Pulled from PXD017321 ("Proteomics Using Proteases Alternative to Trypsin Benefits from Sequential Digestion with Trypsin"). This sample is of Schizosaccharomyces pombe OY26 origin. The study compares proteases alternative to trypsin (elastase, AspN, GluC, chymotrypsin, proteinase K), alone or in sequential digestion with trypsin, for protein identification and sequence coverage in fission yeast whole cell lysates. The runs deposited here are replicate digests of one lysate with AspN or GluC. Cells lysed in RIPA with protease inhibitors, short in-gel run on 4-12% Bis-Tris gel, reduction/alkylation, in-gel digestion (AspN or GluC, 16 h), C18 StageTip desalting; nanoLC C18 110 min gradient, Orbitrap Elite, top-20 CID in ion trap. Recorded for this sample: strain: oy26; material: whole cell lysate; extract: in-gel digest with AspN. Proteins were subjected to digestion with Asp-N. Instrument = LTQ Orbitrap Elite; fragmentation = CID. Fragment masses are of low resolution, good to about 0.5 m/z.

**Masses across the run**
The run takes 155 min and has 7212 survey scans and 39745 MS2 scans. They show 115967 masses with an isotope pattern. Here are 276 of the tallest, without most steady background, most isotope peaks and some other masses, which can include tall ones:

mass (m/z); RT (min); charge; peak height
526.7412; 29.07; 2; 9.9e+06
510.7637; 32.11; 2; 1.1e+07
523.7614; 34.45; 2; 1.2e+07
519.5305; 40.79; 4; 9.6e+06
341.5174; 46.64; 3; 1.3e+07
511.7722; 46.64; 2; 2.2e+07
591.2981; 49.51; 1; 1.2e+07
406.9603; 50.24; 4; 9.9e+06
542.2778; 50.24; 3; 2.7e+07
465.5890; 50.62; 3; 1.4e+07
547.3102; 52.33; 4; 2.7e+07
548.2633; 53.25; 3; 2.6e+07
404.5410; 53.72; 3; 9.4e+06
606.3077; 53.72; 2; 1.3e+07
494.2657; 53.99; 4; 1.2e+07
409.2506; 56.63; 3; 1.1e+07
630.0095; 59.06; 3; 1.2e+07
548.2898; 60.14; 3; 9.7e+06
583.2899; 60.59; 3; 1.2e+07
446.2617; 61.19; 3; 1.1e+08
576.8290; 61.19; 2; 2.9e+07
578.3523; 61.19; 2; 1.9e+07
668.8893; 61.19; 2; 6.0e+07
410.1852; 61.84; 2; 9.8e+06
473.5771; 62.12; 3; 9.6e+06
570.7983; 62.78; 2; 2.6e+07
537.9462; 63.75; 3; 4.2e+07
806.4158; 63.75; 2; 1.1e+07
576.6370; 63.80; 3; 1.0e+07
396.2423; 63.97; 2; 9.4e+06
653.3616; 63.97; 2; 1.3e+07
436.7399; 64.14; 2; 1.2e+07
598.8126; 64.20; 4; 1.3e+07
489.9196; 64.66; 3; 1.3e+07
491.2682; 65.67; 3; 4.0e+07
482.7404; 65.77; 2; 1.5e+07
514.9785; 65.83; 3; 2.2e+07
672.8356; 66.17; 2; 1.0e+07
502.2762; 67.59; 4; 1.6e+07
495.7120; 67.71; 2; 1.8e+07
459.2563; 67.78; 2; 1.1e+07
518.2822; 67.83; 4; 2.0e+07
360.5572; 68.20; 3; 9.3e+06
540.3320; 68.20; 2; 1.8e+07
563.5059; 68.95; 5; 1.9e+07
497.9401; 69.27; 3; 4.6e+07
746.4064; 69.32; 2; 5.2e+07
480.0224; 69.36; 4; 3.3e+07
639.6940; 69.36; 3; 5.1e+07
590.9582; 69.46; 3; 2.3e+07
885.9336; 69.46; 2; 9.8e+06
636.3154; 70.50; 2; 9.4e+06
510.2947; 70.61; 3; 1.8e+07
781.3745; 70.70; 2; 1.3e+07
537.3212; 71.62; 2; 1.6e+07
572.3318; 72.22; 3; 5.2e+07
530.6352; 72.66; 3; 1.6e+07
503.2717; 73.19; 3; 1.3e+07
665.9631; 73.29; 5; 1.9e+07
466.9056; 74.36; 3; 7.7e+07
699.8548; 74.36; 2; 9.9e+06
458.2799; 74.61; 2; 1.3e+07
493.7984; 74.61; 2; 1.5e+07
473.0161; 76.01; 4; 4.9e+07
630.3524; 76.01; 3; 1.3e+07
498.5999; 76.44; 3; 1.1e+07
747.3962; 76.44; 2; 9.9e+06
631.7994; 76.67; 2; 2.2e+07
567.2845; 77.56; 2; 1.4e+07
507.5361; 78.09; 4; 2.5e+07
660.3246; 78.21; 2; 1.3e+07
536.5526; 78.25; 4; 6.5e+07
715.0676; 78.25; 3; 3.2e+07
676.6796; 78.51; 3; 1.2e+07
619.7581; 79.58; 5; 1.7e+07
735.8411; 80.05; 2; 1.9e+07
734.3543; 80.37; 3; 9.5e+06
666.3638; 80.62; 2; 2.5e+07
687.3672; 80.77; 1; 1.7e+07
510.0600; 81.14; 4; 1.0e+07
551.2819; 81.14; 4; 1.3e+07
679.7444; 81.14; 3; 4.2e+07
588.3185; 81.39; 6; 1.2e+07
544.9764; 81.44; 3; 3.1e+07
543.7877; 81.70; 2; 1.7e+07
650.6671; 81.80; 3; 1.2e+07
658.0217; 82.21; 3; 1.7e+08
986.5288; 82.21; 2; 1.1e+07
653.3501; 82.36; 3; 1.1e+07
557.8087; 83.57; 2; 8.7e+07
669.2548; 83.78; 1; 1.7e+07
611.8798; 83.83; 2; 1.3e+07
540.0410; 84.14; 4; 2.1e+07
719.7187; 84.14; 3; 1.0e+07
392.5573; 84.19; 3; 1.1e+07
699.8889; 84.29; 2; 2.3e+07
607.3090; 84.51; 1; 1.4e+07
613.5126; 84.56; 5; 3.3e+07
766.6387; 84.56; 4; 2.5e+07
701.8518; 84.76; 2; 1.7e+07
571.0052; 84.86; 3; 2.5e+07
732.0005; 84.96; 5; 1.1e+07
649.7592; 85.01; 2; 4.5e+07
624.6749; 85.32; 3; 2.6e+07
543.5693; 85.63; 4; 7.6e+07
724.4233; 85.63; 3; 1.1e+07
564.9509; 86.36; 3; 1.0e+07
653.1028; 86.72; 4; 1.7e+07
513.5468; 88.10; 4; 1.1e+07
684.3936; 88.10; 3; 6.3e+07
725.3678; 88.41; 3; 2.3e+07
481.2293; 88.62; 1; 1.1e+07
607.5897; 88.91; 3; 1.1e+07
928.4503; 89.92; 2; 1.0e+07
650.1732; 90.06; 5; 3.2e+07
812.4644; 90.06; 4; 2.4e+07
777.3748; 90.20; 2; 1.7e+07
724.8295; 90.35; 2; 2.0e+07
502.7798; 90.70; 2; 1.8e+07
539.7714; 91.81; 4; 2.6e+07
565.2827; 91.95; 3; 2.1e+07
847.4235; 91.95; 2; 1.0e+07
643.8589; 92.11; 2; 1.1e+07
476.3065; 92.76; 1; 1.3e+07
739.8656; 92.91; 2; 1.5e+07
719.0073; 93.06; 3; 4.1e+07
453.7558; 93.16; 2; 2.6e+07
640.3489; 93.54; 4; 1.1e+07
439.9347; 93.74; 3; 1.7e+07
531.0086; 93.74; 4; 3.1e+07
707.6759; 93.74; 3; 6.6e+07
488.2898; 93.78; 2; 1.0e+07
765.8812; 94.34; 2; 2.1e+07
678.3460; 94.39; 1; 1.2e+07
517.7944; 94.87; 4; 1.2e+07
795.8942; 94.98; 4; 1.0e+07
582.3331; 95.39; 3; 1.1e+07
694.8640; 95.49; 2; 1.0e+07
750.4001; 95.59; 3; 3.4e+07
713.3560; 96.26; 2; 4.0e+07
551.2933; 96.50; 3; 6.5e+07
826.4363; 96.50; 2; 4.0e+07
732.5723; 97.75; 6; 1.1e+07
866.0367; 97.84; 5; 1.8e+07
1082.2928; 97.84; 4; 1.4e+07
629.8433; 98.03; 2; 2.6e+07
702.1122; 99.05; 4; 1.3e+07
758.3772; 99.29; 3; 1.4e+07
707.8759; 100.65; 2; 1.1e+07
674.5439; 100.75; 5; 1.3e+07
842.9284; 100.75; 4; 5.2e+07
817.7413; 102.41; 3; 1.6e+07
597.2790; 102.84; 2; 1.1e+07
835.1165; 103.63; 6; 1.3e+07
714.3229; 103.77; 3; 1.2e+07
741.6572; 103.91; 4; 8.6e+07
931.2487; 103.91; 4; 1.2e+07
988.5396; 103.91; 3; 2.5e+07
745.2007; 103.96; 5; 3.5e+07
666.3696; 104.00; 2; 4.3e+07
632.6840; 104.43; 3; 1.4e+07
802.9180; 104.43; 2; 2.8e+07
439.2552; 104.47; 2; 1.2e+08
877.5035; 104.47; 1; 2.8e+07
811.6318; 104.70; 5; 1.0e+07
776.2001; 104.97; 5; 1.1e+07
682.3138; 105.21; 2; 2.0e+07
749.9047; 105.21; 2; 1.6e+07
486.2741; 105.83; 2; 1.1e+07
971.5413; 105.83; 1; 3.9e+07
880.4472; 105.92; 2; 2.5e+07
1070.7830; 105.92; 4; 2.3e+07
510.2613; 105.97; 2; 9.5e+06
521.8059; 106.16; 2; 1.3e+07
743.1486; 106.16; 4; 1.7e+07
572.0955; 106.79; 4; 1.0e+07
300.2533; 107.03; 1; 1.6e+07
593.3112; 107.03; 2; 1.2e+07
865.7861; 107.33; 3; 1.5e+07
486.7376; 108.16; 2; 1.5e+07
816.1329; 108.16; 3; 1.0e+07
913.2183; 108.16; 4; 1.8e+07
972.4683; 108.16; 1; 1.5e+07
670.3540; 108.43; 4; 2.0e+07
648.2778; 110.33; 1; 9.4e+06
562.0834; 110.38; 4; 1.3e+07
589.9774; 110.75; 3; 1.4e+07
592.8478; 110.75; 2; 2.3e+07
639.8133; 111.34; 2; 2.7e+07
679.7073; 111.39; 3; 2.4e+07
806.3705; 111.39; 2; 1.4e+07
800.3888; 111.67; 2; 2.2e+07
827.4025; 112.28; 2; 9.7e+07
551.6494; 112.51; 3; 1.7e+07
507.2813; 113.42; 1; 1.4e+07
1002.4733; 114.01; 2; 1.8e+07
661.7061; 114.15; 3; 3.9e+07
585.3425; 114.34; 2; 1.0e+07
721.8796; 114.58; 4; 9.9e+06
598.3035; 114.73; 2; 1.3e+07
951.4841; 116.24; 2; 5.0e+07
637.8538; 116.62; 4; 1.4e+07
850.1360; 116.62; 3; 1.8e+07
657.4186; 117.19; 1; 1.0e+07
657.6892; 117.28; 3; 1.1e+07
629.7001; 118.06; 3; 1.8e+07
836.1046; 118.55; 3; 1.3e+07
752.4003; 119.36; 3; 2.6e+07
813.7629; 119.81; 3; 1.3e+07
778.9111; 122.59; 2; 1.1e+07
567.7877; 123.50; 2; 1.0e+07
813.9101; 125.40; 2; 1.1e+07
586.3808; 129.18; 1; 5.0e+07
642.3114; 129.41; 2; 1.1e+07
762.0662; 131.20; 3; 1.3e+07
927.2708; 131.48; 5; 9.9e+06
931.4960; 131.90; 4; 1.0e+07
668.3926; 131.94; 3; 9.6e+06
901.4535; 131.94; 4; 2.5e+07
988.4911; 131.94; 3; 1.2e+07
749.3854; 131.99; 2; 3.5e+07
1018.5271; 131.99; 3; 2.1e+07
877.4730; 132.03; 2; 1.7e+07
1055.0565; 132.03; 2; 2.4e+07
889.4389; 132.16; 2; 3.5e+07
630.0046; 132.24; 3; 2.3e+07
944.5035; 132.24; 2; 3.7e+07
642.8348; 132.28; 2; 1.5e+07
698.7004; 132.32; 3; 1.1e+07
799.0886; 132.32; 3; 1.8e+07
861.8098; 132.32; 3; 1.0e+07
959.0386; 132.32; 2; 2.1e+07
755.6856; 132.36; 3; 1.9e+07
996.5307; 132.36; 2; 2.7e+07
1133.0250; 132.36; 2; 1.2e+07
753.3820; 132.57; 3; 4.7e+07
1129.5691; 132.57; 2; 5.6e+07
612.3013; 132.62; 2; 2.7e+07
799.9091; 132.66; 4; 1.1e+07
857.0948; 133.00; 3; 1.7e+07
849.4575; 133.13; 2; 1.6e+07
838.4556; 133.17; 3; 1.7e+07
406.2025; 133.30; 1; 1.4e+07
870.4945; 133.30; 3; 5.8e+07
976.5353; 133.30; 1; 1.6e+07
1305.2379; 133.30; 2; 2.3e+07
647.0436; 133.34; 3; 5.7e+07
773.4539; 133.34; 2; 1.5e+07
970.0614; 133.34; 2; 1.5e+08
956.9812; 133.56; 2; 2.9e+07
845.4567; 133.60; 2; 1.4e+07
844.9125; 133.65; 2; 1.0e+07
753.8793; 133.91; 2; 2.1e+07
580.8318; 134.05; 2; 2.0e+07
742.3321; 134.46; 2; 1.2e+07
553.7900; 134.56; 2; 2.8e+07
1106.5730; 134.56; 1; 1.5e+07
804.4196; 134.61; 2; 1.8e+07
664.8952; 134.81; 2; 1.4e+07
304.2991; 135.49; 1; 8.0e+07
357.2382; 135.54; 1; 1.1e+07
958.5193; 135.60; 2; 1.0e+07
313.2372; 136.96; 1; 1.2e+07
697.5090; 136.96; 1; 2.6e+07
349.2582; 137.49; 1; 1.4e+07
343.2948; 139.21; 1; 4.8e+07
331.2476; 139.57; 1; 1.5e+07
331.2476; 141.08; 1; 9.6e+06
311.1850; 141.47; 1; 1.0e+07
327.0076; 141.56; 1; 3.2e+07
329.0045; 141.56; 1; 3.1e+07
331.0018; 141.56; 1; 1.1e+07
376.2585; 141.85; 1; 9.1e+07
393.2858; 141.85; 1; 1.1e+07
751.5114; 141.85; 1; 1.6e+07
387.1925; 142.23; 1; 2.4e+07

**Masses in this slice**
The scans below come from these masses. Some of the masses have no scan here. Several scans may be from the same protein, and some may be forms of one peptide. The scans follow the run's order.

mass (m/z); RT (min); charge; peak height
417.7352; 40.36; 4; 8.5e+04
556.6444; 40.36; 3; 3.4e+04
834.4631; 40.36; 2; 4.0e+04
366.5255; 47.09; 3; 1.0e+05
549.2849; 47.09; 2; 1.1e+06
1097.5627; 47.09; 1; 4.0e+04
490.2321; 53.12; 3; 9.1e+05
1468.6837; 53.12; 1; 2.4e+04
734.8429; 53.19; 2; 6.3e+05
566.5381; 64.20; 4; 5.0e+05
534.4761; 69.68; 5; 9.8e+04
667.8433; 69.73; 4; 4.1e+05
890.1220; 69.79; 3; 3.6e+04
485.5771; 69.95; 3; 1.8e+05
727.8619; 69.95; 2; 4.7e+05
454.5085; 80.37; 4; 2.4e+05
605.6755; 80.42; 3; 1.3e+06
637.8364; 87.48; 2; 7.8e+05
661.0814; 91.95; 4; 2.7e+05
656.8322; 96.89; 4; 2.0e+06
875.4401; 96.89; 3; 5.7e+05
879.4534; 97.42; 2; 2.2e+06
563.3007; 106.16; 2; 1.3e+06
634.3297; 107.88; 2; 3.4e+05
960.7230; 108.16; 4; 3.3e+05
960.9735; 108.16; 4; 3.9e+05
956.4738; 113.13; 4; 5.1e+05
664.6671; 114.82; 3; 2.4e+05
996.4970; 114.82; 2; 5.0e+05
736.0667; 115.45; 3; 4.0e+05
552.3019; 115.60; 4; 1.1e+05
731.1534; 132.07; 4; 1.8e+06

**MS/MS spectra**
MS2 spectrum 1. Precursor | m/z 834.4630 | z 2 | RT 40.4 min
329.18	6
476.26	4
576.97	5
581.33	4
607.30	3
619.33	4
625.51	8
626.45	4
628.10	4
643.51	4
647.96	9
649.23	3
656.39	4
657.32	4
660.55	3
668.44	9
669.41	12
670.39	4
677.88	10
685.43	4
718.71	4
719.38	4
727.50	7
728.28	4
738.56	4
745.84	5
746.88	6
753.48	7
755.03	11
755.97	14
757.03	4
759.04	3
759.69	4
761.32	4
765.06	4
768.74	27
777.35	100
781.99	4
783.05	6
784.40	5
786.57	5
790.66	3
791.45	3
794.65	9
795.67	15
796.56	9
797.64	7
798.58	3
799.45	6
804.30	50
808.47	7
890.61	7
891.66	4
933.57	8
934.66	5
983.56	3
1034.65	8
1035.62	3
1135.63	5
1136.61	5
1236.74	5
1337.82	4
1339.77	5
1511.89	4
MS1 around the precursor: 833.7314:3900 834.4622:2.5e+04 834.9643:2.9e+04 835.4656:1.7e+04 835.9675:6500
Marked peaks: 329.18 y3+; 576.97 y10++; 581.33 y5-NH3+; 668.44 y6-NH3+; 677.88 y12++; 685.43 y6+; 727.50 y13++; 777.35 y14++; 795.67 y7-H2O+; 796.56 y7-H2O+ isotope; 933.57 y8-NH3+; 934.66 y8-NH3+ isotope; 983.56 b9+; 1034.65 y9-NH3+; 1035.62 y9-NH3+ isotope; 1135.63 y10-NH3+; 1136.61 y10-NH3+ isotope; 1236.74 y11-NH3+; 1337.82 y12-NH3+; 1339.77 b12+
Leading candidate: DVVTTTTHKSLRGPR
Estimated confidence: firm, 99%
Protein: Probable serine hydroxymethyltransferase, cytosolic (SPAC24C9.12c, O13972)

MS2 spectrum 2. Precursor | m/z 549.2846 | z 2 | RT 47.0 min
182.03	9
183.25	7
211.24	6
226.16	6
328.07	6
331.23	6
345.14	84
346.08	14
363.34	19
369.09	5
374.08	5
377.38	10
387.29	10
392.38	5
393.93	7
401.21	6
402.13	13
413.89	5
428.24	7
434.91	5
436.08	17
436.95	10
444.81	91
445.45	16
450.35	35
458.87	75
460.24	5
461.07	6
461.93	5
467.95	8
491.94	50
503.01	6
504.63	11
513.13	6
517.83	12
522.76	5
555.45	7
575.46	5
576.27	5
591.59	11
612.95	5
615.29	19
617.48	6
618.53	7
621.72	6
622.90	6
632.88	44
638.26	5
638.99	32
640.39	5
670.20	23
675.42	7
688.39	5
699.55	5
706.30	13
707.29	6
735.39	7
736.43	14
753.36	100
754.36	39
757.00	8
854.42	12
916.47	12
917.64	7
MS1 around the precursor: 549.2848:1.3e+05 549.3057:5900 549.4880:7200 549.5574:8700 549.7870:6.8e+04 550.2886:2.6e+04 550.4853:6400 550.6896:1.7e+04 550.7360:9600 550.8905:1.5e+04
Marked peaks: 182.03 y1+; 226.16 b2-H2O+; 345.14 y2+; 377.38 b7++; 401.21 a4+; 458.87 b8++; 491.94 y8++; 640.39 b6+; 735.39 b7-H2O+; 736.43 b7-NH3+; 753.36 b7+; 754.36 b7+ isotope; 854.42 y7+; 916.47 b8+; 917.64 b8+ isotope
Leading candidate: DKKGNPIYY
Estimated confidence: firm, 99%
Protein: Probable serine hydroxymethyltransferase, cytosolic (SPAC24C9.12c, O13972)

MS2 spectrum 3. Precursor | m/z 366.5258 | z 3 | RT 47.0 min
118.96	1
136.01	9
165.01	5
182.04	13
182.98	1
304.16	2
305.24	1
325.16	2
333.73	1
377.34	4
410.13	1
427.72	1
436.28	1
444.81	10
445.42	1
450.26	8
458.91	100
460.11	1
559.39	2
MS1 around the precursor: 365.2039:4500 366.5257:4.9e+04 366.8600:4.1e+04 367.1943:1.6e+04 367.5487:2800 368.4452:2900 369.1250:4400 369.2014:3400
Same neutral mass as scan 2, at another charge and at about the same time. The peaks in common include scan 2's b7++, b8++ and y1+.
Marked peaks: 136.01 immonium Y; 182.04 y1+; 377.34 b7++; 458.91 b8++
Leading candidate: DKKGNPIYY
Estimated confidence: good, 90%
Protein: Probable serine hydroxymethyltransferase, cytosolic (SPAC24C9.12c, O13972)

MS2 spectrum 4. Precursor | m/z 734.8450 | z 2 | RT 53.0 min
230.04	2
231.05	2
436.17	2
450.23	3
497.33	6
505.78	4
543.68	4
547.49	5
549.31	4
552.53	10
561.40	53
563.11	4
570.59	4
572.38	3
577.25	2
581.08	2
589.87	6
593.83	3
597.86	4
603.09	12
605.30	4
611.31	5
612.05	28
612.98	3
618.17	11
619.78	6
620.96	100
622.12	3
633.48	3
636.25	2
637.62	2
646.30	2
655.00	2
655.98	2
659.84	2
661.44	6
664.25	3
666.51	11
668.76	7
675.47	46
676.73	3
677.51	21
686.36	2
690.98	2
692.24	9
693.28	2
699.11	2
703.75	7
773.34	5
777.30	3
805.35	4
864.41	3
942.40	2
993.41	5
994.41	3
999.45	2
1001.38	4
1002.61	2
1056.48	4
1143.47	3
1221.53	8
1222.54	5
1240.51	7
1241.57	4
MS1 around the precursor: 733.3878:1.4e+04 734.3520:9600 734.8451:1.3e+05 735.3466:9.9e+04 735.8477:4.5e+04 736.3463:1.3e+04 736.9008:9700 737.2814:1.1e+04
Marked peaks: 230.04 y2-H2O+; 231.05 y2-NH3+; 450.23 y4-H2O+; 572.38 y11++; 605.30 y5+; 612.05 y12-H2O++; 620.96 y12++; 636.25 a7+; 646.30 b7-H2O+; 664.25 b7+; 666.51 b13-H2O++; 675.47 b13++; 677.51 y13++; 692.24 y6+; 693.28 y6+ isotope; 777.30 b8+; 805.35 y7+; 864.41 b9+; 942.40 y8+; 999.45 y9+; 1001.38 b10+; 1056.48 y10+; 1143.47 y11+; 1221.53 b12+; 1240.51 y12+; 1241.57 y12+ isotope
Leading candidate: DLPSGGHLSHGYQT
Estimated confidence: firm, 99%
Protein: Probable serine hydroxymethyltransferase, cytosolic (SPAC24C9.12c, O13972)

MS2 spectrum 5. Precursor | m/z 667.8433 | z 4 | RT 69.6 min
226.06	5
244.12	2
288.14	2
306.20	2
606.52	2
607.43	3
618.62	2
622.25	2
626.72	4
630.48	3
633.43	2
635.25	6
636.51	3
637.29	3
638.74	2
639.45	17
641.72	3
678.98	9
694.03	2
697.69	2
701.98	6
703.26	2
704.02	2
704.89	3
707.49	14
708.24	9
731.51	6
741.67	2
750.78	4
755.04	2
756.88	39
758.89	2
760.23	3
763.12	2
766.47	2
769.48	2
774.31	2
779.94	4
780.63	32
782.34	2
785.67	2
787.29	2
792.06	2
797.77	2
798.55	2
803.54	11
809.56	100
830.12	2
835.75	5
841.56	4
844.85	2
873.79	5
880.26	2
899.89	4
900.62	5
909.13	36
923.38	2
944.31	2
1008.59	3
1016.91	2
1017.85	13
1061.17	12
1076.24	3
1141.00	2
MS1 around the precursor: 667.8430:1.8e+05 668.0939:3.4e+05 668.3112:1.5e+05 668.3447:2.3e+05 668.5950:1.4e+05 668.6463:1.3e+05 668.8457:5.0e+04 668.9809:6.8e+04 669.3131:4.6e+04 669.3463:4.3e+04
Marked peaks: 226.06 b2-H2O+; 244.12 b2+; 707.49 y20+++; 756.88 y21+++; 809.56 y23+++
Leading candidate: DKSAFSPSGIRVGTPAMTTRGFKEQ
Estimated confidence: good, 90%
Protein: Probable serine hydroxymethyltransferase, cytosolic (SPAC24C9.12c, O13972)

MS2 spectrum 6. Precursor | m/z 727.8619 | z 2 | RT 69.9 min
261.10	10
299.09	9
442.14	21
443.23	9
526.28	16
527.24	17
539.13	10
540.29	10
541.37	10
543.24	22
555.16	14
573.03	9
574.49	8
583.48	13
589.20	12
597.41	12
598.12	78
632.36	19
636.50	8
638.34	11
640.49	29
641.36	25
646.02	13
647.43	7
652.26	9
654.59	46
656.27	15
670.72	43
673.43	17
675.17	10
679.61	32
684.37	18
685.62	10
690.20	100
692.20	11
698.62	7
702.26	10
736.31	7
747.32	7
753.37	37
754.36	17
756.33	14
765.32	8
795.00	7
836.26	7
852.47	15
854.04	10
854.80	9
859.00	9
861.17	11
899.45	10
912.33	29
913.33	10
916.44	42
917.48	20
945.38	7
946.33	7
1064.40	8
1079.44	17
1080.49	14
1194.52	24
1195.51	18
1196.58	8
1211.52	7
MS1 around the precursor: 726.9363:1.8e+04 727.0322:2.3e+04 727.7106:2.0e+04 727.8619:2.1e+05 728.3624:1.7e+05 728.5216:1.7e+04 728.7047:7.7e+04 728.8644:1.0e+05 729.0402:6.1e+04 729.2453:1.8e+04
Relative to scan 2, this peptide measures about 357.15 Da heavier. Recurring here: scan 2's b7+ and b8+. Shifted by that mass, divided by the ion's charge: that scan's y1+ to 539.13 (y4+ here), y2+ to 702.26 (y5+ here), y7+ to 1211.52 (y10+ here), y8++ to 670.72 (y11++ here).
Marked peaks: 261.10 y2+; 526.28 b5-NH3+; 539.13 y4+; 543.24 b5+; 598.12 b10++; 654.59 b11++; 670.72 y11++; 702.26 y5+; 736.31 b7-NH3+; 753.37 b7+; 754.36 b7+ isotope; 899.45 b8-NH3+; 912.33 y7+; 913.33 y7+ isotope; 916.44 b8+; 917.48 b8+ isotope; 1079.44 b9+; 1080.49 b9+ isotope; 1194.52 b10+; 1195.51 b10+ isotope; 1211.52 y10+
Leading candidate: DKKGNPIYYDLE
Estimated confidence: firm, 99%
Protein: Probable serine hydroxymethyltransferase, cytosolic (SPAC24C9.12c, O13972)

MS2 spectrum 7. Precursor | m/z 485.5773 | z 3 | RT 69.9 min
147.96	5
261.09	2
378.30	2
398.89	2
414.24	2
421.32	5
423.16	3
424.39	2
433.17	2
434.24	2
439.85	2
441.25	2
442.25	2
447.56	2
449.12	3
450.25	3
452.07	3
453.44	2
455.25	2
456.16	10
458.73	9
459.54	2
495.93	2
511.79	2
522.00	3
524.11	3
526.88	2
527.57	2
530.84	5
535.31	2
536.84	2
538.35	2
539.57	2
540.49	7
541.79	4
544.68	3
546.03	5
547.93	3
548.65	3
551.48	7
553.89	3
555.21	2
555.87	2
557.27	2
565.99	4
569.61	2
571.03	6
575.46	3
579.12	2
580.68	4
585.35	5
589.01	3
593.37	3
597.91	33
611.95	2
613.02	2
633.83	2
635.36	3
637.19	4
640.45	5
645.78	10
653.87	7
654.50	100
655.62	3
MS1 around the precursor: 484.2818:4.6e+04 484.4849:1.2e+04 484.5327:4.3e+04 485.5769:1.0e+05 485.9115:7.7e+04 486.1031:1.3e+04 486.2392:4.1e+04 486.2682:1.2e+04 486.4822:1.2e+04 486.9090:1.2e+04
Marked peaks: 147.96 y1+; 458.73 b8++; 597.91 b10++; 640.45 b6+; 645.78 b11-NH3++ or b11-H2O++; 654.50 b11++
Leading candidate: DKKGNPIYYDLE
Estimated confidence: good, 90%
Protein: Probable serine hydroxymethyltransferase, cytosolic (SPAC24C9.12c, O13972)

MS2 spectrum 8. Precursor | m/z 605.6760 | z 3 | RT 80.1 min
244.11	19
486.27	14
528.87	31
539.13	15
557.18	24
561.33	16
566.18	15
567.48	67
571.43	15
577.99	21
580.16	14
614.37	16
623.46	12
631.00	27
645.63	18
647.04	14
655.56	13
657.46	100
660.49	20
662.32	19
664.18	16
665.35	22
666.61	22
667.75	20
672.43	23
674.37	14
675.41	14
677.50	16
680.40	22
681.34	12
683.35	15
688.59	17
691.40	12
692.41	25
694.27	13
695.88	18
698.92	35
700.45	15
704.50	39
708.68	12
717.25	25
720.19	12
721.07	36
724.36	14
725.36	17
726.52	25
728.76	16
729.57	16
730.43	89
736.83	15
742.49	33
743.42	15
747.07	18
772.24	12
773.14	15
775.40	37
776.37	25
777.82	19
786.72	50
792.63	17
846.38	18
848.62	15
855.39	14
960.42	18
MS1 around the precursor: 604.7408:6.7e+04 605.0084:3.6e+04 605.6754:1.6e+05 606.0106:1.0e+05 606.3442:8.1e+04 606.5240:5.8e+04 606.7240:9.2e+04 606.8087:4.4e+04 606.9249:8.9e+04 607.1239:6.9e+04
Marked peaks: 244.11 y2+ or a2+; 486.27 y4+; 557.18 b5+ or b15+++; 567.48 y15+++; 614.37 y5+; 665.35 b12++; 680.40 y12++; 704.50 b6+; 721.07 b13-H2O++; 742.49 y6+; 743.42 y6+ isotope; 775.40 b7+; 786.72 b14++; 846.38 b8+; 855.39 y7+; 960.42 b9+
Leading candidate: DRALTFAANLQKELPK
Estimated confidence: firm, 99%
Protein: Probable serine hydroxymethyltransferase, cytosolic (SPAC24C9.12c, O13972)

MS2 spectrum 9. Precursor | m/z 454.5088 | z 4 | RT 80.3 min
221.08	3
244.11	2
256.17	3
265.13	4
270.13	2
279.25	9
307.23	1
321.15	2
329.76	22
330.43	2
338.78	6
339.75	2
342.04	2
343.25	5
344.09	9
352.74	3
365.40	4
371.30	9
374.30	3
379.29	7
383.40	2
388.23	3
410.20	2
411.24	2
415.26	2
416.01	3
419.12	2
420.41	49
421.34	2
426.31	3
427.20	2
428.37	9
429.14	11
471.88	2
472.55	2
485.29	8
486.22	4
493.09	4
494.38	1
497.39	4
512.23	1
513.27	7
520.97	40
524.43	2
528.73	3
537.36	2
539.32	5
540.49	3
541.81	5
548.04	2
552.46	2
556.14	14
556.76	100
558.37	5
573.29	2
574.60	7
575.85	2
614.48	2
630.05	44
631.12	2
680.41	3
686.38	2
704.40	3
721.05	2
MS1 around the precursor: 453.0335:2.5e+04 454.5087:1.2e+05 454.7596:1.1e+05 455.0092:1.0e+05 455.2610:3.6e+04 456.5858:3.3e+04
Marked peaks: 279.25 b5++; 343.25 b3+; 371.30 y10+++; 420.41 y11+++; 428.37 y7++ or a4+; 485.29 y8++; 520.97 y9++; 539.32 b5-H2O+; 556.76 y10++; 630.05 y11++; 680.41 y12++; 704.40 b6+
Leading candidate: DRALTFAANLQKELPK
Estimated confidence: firm, 99%
Protein: Probable serine hydroxymethyltransferase, cytosolic (SPAC24C9.12c, O13972)

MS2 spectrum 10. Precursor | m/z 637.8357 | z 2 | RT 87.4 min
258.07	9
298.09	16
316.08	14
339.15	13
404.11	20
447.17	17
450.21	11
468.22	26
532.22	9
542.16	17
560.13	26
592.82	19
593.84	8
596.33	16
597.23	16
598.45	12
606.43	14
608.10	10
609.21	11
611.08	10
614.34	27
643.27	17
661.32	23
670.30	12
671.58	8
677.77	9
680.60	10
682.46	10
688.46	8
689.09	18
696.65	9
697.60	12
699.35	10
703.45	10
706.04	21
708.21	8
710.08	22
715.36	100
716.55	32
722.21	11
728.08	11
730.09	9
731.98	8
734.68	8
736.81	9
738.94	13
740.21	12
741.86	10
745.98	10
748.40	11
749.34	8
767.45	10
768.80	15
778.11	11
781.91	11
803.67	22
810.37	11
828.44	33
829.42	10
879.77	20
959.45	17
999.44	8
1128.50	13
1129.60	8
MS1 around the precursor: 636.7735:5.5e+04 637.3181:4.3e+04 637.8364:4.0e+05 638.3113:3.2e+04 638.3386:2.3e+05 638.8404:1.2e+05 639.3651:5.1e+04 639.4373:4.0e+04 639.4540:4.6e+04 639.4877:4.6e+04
Marked peaks: 258.07 y2-H2O+; 298.09 b3-H2O+; 316.08 b3+; 404.11 y3+; 447.17 b4+; 542.16 b5-H2O+; 596.33 y5-H2O+; 597.23 y5-NH3+; 614.34 y5+; 643.27 b6-H2O+; 661.32 b6+; 715.36 y6+; 716.55 y6+ isotope; 828.44 y7+; 829.42 y7+ isotope; 959.45 y8+; 999.44 b9+; 1128.50 b10+; 1129.60 b10+ isotope
Leading candidate: DSIMLTPLKEQ
Estimated confidence: firm, 99%
Protein: Probable serine hydroxymethyltransferase, cytosolic (SPAC24C9.12c, O13972)

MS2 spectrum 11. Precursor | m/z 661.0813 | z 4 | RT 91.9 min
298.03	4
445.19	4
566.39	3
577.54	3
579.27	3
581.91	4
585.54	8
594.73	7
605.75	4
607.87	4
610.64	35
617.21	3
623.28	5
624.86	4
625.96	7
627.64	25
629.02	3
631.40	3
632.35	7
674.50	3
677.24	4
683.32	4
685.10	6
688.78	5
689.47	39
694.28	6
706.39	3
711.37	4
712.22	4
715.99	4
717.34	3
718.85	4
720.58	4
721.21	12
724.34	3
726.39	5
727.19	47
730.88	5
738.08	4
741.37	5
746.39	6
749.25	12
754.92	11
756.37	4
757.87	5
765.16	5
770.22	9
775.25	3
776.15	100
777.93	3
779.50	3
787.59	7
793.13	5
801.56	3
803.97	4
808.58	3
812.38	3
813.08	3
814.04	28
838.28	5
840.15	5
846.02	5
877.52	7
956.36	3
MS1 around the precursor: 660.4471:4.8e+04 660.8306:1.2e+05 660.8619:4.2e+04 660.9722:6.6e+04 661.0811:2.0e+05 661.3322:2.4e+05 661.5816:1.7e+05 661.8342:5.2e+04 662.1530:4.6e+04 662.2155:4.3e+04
Marked peaks: 627.64 y11++; 677.24 b6+; 689.47 y18+++; 727.19 y19+++; 749.25 y13++; 776.15 y20+++
Leading candidate: DSIM[Oxidation]LTPLKEQDPTVAEIMRHEA with an M+1 precursor
Estimated confidence: firm, 99%
Protein: Probable serine hydroxymethyltransferase, cytosolic (SPAC24C9.12c, O13972)

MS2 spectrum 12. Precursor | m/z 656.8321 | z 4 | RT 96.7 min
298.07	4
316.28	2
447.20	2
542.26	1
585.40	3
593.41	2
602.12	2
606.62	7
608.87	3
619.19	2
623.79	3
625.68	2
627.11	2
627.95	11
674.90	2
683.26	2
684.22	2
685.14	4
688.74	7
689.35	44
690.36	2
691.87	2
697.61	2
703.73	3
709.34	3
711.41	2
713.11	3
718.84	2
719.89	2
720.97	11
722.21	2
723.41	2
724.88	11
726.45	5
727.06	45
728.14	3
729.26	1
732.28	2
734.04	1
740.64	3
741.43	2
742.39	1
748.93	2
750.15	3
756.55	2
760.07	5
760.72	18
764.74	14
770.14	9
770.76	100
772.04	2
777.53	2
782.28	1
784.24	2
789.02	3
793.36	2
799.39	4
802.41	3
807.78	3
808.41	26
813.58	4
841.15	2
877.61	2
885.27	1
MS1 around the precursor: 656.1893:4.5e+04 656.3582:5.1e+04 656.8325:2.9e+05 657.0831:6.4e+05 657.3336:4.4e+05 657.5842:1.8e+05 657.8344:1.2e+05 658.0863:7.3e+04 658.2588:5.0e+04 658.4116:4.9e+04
Marked peaks: 689.35 y18+++; 720.97 y19-H2O+++; 727.06 y19+++; 764.74 y20-H2O+++ or y20-NH3+++; 770.76 y20+++; 808.41 y21+++; 813.58 y14++; 877.61 y15++
Leading candidate: DSIMLTPLKEQDPTVAEIMRHEA
Estimated confidence: good, 90%
Protein: Probable serine hydroxymethyltransferase, cytosolic (SPAC24C9.12c, O13972)

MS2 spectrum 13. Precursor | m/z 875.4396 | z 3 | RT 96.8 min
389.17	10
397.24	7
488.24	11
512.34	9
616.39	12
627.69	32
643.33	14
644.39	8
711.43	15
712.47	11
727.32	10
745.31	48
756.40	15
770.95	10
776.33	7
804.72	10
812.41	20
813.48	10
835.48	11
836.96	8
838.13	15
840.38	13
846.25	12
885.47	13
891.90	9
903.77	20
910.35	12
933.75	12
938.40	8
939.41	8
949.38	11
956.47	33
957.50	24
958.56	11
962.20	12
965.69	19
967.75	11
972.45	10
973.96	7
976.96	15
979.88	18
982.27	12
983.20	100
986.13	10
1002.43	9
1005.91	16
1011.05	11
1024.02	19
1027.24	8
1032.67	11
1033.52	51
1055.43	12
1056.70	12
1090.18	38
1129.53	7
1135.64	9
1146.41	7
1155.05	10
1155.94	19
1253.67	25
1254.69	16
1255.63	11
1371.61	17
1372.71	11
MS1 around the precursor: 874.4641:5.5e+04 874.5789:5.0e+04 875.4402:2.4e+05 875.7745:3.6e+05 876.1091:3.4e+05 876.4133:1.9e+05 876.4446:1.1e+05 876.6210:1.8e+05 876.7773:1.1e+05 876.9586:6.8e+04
Marked peaks: 512.34 y4+; 627.69 y11++; 643.33 y5+; 756.40 y6+; 776.33 b14-H2O++; 885.47 y7+; 956.47 y8+; 957.50 y8+ isotope; 1033.52 y18++; 1055.43 y9+; 1155.05 y20++; 1253.67 y11+; 1254.69 y11+ isotope; 1371.61 b12+; 1372.71 b12+ isotope
Leading candidate: DSIMLTPLKEQDPTVAEIMRHEA
Estimated confidence: firm, 99%
Protein: Probable serine hydroxymethyltransferase, cytosolic (SPAC24C9.12c, O13972)

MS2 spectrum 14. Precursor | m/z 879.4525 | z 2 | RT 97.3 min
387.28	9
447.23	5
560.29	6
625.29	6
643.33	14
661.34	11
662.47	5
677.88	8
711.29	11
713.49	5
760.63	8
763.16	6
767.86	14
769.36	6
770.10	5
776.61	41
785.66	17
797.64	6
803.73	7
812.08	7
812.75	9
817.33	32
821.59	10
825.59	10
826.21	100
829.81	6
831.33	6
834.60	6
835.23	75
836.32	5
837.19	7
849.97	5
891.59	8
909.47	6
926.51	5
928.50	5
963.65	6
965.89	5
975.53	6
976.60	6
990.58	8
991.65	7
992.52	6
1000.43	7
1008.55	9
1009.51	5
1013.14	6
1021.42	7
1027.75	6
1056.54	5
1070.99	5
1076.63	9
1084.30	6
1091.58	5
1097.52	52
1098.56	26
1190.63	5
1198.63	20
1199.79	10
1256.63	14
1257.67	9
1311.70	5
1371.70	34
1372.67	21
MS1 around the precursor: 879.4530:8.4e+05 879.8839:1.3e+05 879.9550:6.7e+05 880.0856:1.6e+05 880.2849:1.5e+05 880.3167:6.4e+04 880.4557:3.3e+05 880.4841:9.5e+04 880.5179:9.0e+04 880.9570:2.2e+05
Compared with scan 10, the neutral mass is about 483.23 Da heavier. The peaks in common include scan 10's b4+ and b6+. Moved by the same mass: that scan's y5+ to 1097.52 (y10+ here), y6+ to 1198.63 (y11+ here), y7+ to 1311.70 (y12+ here).
Marked peaks: 387.28 y4+; 447.23 b4+; 560.29 b5+; 643.33 b6-H2O+; 661.34 b6+; 662.47 b6+ isotope; 776.61 b14-H2O++; 785.66 b14++; 835.23 b15++; 1097.52 y10+; 1098.56 y10+ isotope; 1198.63 y11+; 1199.79 y11+ isotope; 1256.63 b11+; 1257.67 b11+ isotope; 1311.70 y12+; 1371.70 b12+; 1372.67 b12+ isotope
Leading candidate: DSIMLTPLKEQDPTVA
Estimated confidence: firm, 99%
Protein: Probable serine hydroxymethyltransferase, cytosolic (SPAC24C9.12c, O13972)

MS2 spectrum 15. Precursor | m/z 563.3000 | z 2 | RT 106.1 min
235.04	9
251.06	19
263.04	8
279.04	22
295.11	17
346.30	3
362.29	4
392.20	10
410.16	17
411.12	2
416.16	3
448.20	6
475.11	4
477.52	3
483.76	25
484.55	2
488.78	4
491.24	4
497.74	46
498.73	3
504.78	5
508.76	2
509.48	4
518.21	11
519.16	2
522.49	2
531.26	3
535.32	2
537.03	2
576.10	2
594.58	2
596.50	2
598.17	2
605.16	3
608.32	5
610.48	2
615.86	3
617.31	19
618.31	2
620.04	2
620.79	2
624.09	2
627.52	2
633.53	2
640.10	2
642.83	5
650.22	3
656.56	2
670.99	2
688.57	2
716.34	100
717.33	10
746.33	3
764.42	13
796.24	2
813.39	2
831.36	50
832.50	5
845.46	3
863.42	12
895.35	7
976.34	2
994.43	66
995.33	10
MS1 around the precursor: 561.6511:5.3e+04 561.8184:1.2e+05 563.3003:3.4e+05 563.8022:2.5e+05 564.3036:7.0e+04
Marked peaks: 235.04 a2+; 263.04 b2+; 295.11 y2+; 392.20 y3-H2O+; 410.16 y3+; 411.12 y3+ isotope; 491.24 y4-H2O+; 497.74 b8++; 518.21 b4+; 519.16 b4+ isotope; 608.32 y5+; 617.31 b5+; 618.31 b5+ isotope; 716.34 b6+; 717.33 b6+ isotope; 746.33 y6-H2O+; 764.42 y6+; 813.39 b7-H2O+; 831.36 b7+; 832.50 b7+ isotope; 845.46 y7-H2O+; 863.42 y7+; 976.34 b8-H2O+; 994.43 b8+; 995.33 b8+ isotope
Leading candidate: DFVRVVDYI
Estimated confidence: firm, 99%
Protein: Probable serine hydroxymethyltransferase, cytosolic (SPAC24C9.12c, O13972)

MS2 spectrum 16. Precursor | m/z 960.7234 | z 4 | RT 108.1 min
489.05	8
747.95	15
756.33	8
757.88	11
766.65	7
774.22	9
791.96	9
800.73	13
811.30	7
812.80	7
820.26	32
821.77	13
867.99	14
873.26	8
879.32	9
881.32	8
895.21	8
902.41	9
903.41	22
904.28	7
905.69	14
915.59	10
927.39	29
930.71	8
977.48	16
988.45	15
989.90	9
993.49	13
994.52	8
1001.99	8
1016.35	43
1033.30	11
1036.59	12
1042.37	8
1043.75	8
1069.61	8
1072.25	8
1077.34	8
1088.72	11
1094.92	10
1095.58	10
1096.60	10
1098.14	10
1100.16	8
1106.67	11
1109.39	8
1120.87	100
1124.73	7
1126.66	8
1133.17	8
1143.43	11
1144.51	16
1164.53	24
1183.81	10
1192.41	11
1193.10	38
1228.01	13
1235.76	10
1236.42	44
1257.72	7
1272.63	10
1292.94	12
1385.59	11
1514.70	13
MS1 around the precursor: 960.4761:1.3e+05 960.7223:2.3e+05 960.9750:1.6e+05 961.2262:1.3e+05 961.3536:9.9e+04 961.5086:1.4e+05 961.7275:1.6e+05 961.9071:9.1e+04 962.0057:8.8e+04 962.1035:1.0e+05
Marked peaks: 800.73 b15++ or y14++; 915.59 y25+++; 977.48 y9+; 1036.59 y18++; 1072.25 y19++; 1095.58 b10+; 1120.87 y20++ or b21++; 1124.73 y10+; 1143.43 y31+++; 1164.53 y21++; 1236.42 y23++; 1292.94 y24++ or b24-H2O++
Leading candidate: DPAKWGVNVQC[Carbamidomethyl]LSGSPANMQVYQAIM[Oxidation]PPHGRLMGL with an M+1 precursor
Estimated confidence: tentative, 45%
Other possibilities: DPAKWGVNVQC[Carbamidomethyl]LSGSPANMQVYQAIMPPHGRLM[Oxidation]GL with an M+1 precursor (speculative, 20%); DPAKWGVNVQC[Carbamidomethyl]LSGSPANM[Oxidation]QVYQAIMPPHGRLMGL with an M+1 precursor (speculative, 20%); something unlisted (speculative, 15%)
Protein: Probable serine hydroxymethyltransferase, cytosolic (SPAC24C9.12c, O13972)

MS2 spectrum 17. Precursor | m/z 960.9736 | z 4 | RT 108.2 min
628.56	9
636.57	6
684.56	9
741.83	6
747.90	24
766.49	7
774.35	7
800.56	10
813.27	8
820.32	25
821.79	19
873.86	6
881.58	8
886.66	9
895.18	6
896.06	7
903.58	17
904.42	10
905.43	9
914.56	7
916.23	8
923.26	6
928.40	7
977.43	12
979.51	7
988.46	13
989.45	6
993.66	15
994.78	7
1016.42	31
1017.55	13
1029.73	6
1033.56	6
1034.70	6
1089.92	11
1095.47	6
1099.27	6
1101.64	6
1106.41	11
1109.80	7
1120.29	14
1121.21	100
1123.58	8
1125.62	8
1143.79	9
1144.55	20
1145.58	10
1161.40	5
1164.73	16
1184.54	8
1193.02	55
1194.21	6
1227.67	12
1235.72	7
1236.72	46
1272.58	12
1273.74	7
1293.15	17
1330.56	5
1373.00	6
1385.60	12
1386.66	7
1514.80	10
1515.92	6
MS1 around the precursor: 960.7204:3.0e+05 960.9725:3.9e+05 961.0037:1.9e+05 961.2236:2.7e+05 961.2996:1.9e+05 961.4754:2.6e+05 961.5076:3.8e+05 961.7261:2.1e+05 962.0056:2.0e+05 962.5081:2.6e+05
Marked peaks: 628.56 b11++; 747.90 y20+++ or b14-H2O++; 800.56 b15++ or y14++; 979.51 y17++; 993.66 y9+; 994.78 y9+ isotope; 1095.47 b10+; 1121.21 y20++ or b21++; 1143.79 y31+++; 1164.73 y21++; 1193.02 y22++; 1227.67 y23-H2O++ or a11+; 1236.72 y23++; 1293.15 y24++ or b24-H2O++
Leading candidate: DPAKWGVNVQC[Carbamidomethyl]LSGSPAN[Deamidated]MQVYQAIMPPHGRLM[Oxidation]GL with an M+1 precursor
Estimated confidence: speculative, 35%
Other possibilities: DPAKWGVNVQC[Carbamidomethyl]LSGSPANMQVYQAIM[Oxidation]PPHGRLMGL with an M+2 precursor (speculative, 15%); DPAKWGVNVQC[Carbamidomethyl]LSGSPANMQVYQAIMPPHGRLM[Oxidation]GL with an M+2 precursor (speculative, 10%); DPAKWGVNVQC[Carbamidomethyl]LSGSPANM[Oxidation]QVYQAIMPPHGRLMGL with an M+2 precursor (speculative, 10%); something unlisted (speculative, 30%)
Protein: Probable serine hydroxymethyltransferase, cytosolic (SPAC24C9.12c, O13972), if the peptide is right

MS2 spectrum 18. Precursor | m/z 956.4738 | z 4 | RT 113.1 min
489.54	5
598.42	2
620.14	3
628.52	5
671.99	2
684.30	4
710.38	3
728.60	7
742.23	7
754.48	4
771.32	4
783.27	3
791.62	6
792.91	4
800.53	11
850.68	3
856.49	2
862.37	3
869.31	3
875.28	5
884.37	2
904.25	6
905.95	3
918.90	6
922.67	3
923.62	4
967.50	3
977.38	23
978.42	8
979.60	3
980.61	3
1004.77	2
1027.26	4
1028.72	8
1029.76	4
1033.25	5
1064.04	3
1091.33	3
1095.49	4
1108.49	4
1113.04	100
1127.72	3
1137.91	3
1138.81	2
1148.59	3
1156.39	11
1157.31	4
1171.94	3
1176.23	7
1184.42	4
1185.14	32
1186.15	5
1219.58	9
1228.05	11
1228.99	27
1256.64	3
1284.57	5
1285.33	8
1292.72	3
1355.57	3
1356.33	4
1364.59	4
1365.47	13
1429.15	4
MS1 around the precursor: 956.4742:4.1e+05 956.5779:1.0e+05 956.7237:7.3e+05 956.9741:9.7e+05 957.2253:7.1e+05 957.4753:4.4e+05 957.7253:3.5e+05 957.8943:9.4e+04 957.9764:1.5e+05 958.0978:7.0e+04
Marked peaks: 598.42 b5+; 754.48 b7+; 800.53 b15++; 967.50 b9+; 977.38 y9+; 978.42 y9+ isotope; 1028.72 y18++; 1064.04 y19++; 1095.49 b10+; 1108.49 y10+; 1113.04 y20++; 1156.39 y21++; 1219.58 y23-NH3++ or y23-H2O++; 1228.05 y23++; 1292.72 y12+
Leading candidate: DPAKWGVNVQC[Carbamidomethyl]LSGSPANMQVYQAIMPPHGRLMGL
Estimated confidence: firm, 99%
Protein: Probable serine hydroxymethyltransferase, cytosolic (SPAC24C9.12c, O13972)

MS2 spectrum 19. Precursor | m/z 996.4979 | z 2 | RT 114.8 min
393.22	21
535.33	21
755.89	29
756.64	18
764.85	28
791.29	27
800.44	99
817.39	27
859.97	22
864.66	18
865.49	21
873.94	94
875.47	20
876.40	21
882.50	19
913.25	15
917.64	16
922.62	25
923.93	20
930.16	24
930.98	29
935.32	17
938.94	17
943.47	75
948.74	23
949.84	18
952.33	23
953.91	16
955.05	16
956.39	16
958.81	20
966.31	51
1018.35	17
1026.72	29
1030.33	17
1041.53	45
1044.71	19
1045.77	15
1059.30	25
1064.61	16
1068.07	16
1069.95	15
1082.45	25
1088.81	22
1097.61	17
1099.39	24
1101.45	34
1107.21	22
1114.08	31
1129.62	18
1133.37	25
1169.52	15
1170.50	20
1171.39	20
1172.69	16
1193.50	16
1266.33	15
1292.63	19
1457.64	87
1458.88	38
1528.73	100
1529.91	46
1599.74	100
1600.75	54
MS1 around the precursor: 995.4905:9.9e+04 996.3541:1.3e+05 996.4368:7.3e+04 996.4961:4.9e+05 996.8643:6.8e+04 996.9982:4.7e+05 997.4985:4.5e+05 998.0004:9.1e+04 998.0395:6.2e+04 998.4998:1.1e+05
Marked peaks: 393.22 y3+; 535.33 y5+; 800.44 b14++; 873.94 b15++; 875.47 y8+; 938.94 y16++; 1099.39 b9-H2O+; 1292.63 y11+; 1457.64 b12+; 1528.73 b13+; 1529.91 b13+ isotope; 1599.74 b14+; 1600.75 b14+ isotope
Leading candidate: DQIETLC[Carbamidomethyl]QERALAAFNL
Estimated confidence: firm, 99%
Protein: Probable serine hydroxymethyltransferase, cytosolic (SPAC24C9.12c, O13972)

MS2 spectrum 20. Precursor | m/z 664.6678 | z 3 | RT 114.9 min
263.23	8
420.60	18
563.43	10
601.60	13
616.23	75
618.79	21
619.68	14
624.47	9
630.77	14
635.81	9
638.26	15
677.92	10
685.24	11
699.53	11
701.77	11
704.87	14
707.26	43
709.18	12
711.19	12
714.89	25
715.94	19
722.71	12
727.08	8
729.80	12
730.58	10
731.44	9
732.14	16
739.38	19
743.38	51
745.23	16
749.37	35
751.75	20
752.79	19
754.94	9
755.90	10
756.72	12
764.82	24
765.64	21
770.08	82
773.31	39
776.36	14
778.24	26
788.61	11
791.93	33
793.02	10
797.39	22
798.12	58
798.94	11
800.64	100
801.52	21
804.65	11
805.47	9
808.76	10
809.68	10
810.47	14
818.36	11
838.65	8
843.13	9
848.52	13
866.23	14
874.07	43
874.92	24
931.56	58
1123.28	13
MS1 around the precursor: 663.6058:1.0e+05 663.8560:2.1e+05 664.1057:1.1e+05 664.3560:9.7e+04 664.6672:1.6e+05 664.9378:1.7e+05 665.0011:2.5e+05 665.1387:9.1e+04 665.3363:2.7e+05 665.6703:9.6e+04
Marked peaks: 764.82 b13++; 800.64 b14++; 818.36 y14++; 874.07 b15++
Leading candidate: DQIETLC[Carbamidomethyl]QERALAAFNL
Estimated confidence: good, 90%
Protein: Probable serine hydroxymethyltransferase, cytosolic (SPAC24C9.12c, O13972)

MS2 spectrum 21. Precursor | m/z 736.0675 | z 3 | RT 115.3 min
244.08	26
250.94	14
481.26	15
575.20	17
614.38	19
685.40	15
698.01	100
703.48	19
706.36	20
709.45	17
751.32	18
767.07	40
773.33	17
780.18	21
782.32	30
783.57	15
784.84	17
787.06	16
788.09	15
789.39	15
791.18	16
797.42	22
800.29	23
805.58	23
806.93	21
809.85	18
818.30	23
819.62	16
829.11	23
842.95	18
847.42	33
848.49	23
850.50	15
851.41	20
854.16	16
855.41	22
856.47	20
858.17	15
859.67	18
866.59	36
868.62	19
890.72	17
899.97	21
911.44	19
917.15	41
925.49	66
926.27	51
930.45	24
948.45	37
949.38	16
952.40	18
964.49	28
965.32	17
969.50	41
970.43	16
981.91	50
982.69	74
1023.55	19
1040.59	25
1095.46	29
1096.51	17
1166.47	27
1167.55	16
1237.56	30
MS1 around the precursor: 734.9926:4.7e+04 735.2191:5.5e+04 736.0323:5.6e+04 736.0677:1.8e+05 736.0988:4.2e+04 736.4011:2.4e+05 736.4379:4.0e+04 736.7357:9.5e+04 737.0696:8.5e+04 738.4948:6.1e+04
Against scan 8, this peptide measures about 391.17 Da heavier. Recurring here: that scan's y5+ and y7+. Shifted by that mass, divided by the ion's charge: that scan's b6+ to 1095.46 (b9+ here), b7+ to 1166.47 (b10+ here), b8+ to 1237.56 (b11+ here), b14++ to 981.91 (b17++ here), y15+++ to 698.01 (y18+++ here).
Marked peaks: 244.08 y2+; 614.38 y5+; 698.01 y18+++; 847.42 b7+; 848.49 b7+ isotope; 850.50 y15++; 855.41 y7+; 925.49 b16++; 930.45 b8-H2O+; 948.45 b8+; 949.38 b8+ isotope; 964.49 y17++; 969.50 y8+; 970.43 y8+ isotope; 981.91 b17++; 1023.55 y9-NH3+; 1040.59 y9+; 1095.46 b9+; 1096.51 b9+ isotope; 1166.47 b10+; 1167.55 b10+ isotope; 1237.56 b11+
Leading candidate: DYIDRALTFAANLQKELPK
Estimated confidence: firm, 99%
Protein: Probable serine hydroxymethyltransferase, cytosolic (SPAC24C9.12c, O13972)

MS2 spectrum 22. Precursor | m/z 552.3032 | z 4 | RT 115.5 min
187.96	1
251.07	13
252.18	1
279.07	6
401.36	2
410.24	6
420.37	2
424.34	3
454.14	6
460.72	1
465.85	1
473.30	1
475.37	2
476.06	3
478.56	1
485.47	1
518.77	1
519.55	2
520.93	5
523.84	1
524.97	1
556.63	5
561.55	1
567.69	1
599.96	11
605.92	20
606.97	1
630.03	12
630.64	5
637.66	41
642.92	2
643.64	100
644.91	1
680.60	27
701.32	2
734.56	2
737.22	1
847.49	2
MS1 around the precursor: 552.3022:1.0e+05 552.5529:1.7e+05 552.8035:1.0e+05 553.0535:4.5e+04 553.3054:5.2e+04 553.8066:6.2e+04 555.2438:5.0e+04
Relative to scan 9, this peptide measures about 391.18 Da heavier. Shared peaks include scan 9's y9++, y10++, y11++, y11+++ and y12++.
Marked peaks: 251.07 a2+; 279.07 b2+; 420.37 y11+++; 424.34 b7++; 454.14 y12+++; 520.93 y9++; 556.63 y10++; 599.96 y16-H2O+++; 605.92 y16+++; 630.03 y11++; 637.66 y17-H2O+++; 643.64 y17+++; 680.60 y12++
Leading candidate: DYIDRALTFAANLQKELPK
Estimated confidence: firm, 99%
Protein: Probable serine hydroxymethyltransferase, cytosolic (SPAC24C9.12c, O13972)

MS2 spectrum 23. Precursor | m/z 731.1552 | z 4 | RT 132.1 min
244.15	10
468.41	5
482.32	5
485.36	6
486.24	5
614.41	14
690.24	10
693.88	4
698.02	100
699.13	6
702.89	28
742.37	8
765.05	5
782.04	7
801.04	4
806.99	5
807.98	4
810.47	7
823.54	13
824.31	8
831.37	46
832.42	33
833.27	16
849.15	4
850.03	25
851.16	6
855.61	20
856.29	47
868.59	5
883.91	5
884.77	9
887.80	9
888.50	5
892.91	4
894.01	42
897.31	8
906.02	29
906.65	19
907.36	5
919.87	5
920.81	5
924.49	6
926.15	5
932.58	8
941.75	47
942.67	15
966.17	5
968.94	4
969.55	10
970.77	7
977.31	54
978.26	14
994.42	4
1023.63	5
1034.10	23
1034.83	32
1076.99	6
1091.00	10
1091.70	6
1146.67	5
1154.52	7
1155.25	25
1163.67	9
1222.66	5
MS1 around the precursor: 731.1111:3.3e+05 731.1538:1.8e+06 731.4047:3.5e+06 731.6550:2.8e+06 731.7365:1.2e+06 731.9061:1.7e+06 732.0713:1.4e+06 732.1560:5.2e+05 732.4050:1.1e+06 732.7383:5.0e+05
Compared with scan 21, the neutral mass is about 715.41 Da heavier. Recurring here: that scan's y2+, y5+, y7+, y8+ and y18+++.
Marked peaks: 244.15 y2+; 485.36 y8++; 614.41 y5+; 698.02 y18+++; 742.37 y6+; 782.04 b13++; 823.54 b14-H2O++; 831.37 b7+; 855.61 y7+; 906.02 b15++; 932.58 b16-H2O++; 941.75 b16++; 969.55 y8+; 977.31 b17++; 994.42 b8+; 1023.63 y9-NH3+; 1034.10 b18++; 1091.00 b19++; 1154.52 b20++; 1222.66 b10+
Leading candidate: DFVRVVDYIDRALTFAANLQKELPK
Estimated confidence: firm, 99%
Protein: Probable serine hydroxymethyltransferase, cytosolic (SPAC24C9.12c, O13972)

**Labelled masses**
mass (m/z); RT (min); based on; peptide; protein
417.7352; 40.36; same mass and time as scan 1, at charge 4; DVVTTTTHKSLRGPR; SPAC24C9.12c
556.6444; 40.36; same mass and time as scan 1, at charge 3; DVVTTTTHKSLRGPR; SPAC24C9.12c
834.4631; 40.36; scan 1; DVVTTTTHKSLRGPR; SPAC24C9.12c
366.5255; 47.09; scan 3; DKKGNPIYY; SPAC24C9.12c
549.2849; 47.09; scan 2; DKKGNPIYY; SPAC24C9.12c
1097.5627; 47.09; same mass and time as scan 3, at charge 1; DKKGNPIYY; SPAC24C9.12c
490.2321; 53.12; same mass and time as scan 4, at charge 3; DLPSGGHLSHGYQT; SPAC24C9.12c
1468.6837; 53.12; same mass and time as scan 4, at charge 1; DLPSGGHLSHGYQT; SPAC24C9.12c
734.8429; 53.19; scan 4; DLPSGGHLSHGYQT; SPAC24C9.12c
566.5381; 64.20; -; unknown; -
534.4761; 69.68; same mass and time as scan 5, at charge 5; DKSAFSPSGIRVGTPAMTTRGFKEQ; SPAC24C9.12c
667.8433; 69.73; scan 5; DKSAFSPSGIRVGTPAMTTRGFKEQ; SPAC24C9.12c
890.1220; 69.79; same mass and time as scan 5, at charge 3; DKSAFSPSGIRVGTPAMTTRGFKEQ; SPAC24C9.12c
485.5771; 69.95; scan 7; DKKGNPIYYDLE; SPAC24C9.12c
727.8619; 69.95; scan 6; DKKGNPIYYDLE; SPAC24C9.12c
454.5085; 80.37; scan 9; DRALTFAANLQKELPK; SPAC24C9.12c
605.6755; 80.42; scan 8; DRALTFAANLQKELPK; SPAC24C9.12c
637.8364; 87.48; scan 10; DSIMLTPLKEQ; SPAC24C9.12c
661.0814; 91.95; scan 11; DSIM[Oxidation]LTPLKEQDPTVAEIMRHEA with an M+1 precursor; SPAC24C9.12c
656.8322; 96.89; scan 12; DSIMLTPLKEQDPTVAEIMRHEA; SPAC24C9.12c
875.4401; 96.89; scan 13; DSIMLTPLKEQDPTVAEIMRHEA; SPAC24C9.12c
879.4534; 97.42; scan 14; DSIMLTPLKEQDPTVA; SPAC24C9.12c
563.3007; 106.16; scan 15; DFVRVVDYI; SPAC24C9.12c
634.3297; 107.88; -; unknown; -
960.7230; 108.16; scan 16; DPAKWGVNVQC[Carbamidomethyl]LSGSPANMQVYQAIM[Oxidation]PPHGRLMGL with an M+1 precursor (site uncertain); SPAC24C9.12c
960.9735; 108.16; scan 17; DPAKWGVNVQC[Carbamidomethyl]LSGSPAN[Deamidated]MQVYQAIMPPHGRLM[Oxidation]GL with an M+1 precursor (only a guess); SPAC24C9.12c, if the peptide is right
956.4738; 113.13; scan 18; DPAKWGVNVQC[Carbamidomethyl]LSGSPANMQVYQAIMPPHGRLMGL; SPAC24C9.12c
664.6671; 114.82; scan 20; DQIETLC[Carbamidomethyl]QERALAAFNL; SPAC24C9.12c
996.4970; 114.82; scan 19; DQIETLC[Carbamidomethyl]QERALAAFNL; SPAC24C9.12c
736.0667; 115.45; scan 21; DYIDRALTFAANLQKELPK; SPAC24C9.12c
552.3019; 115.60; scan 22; DYIDRALTFAANLQKELPK; SPAC24C9.12c
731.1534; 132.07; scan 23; DFVRVVDYIDRALTFAANLQKELPK; SPAC24C9.12c

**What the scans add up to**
- Scans 1, 2, 3, 4, 5, 6, 7, 8, 9, 10, 11, 12, 13, 14, 15, 16, 18, 19, 20, 21, 22 and 23: 14 peptides of Probable serine hydroxymethyltransferase, cytosolic (SPAC24C9.12c, O13972). These scans cover residues 5-27, 76-141, 235-249, 263-274 and 377-426 of its 467 residues. Scan 17 may belong here too.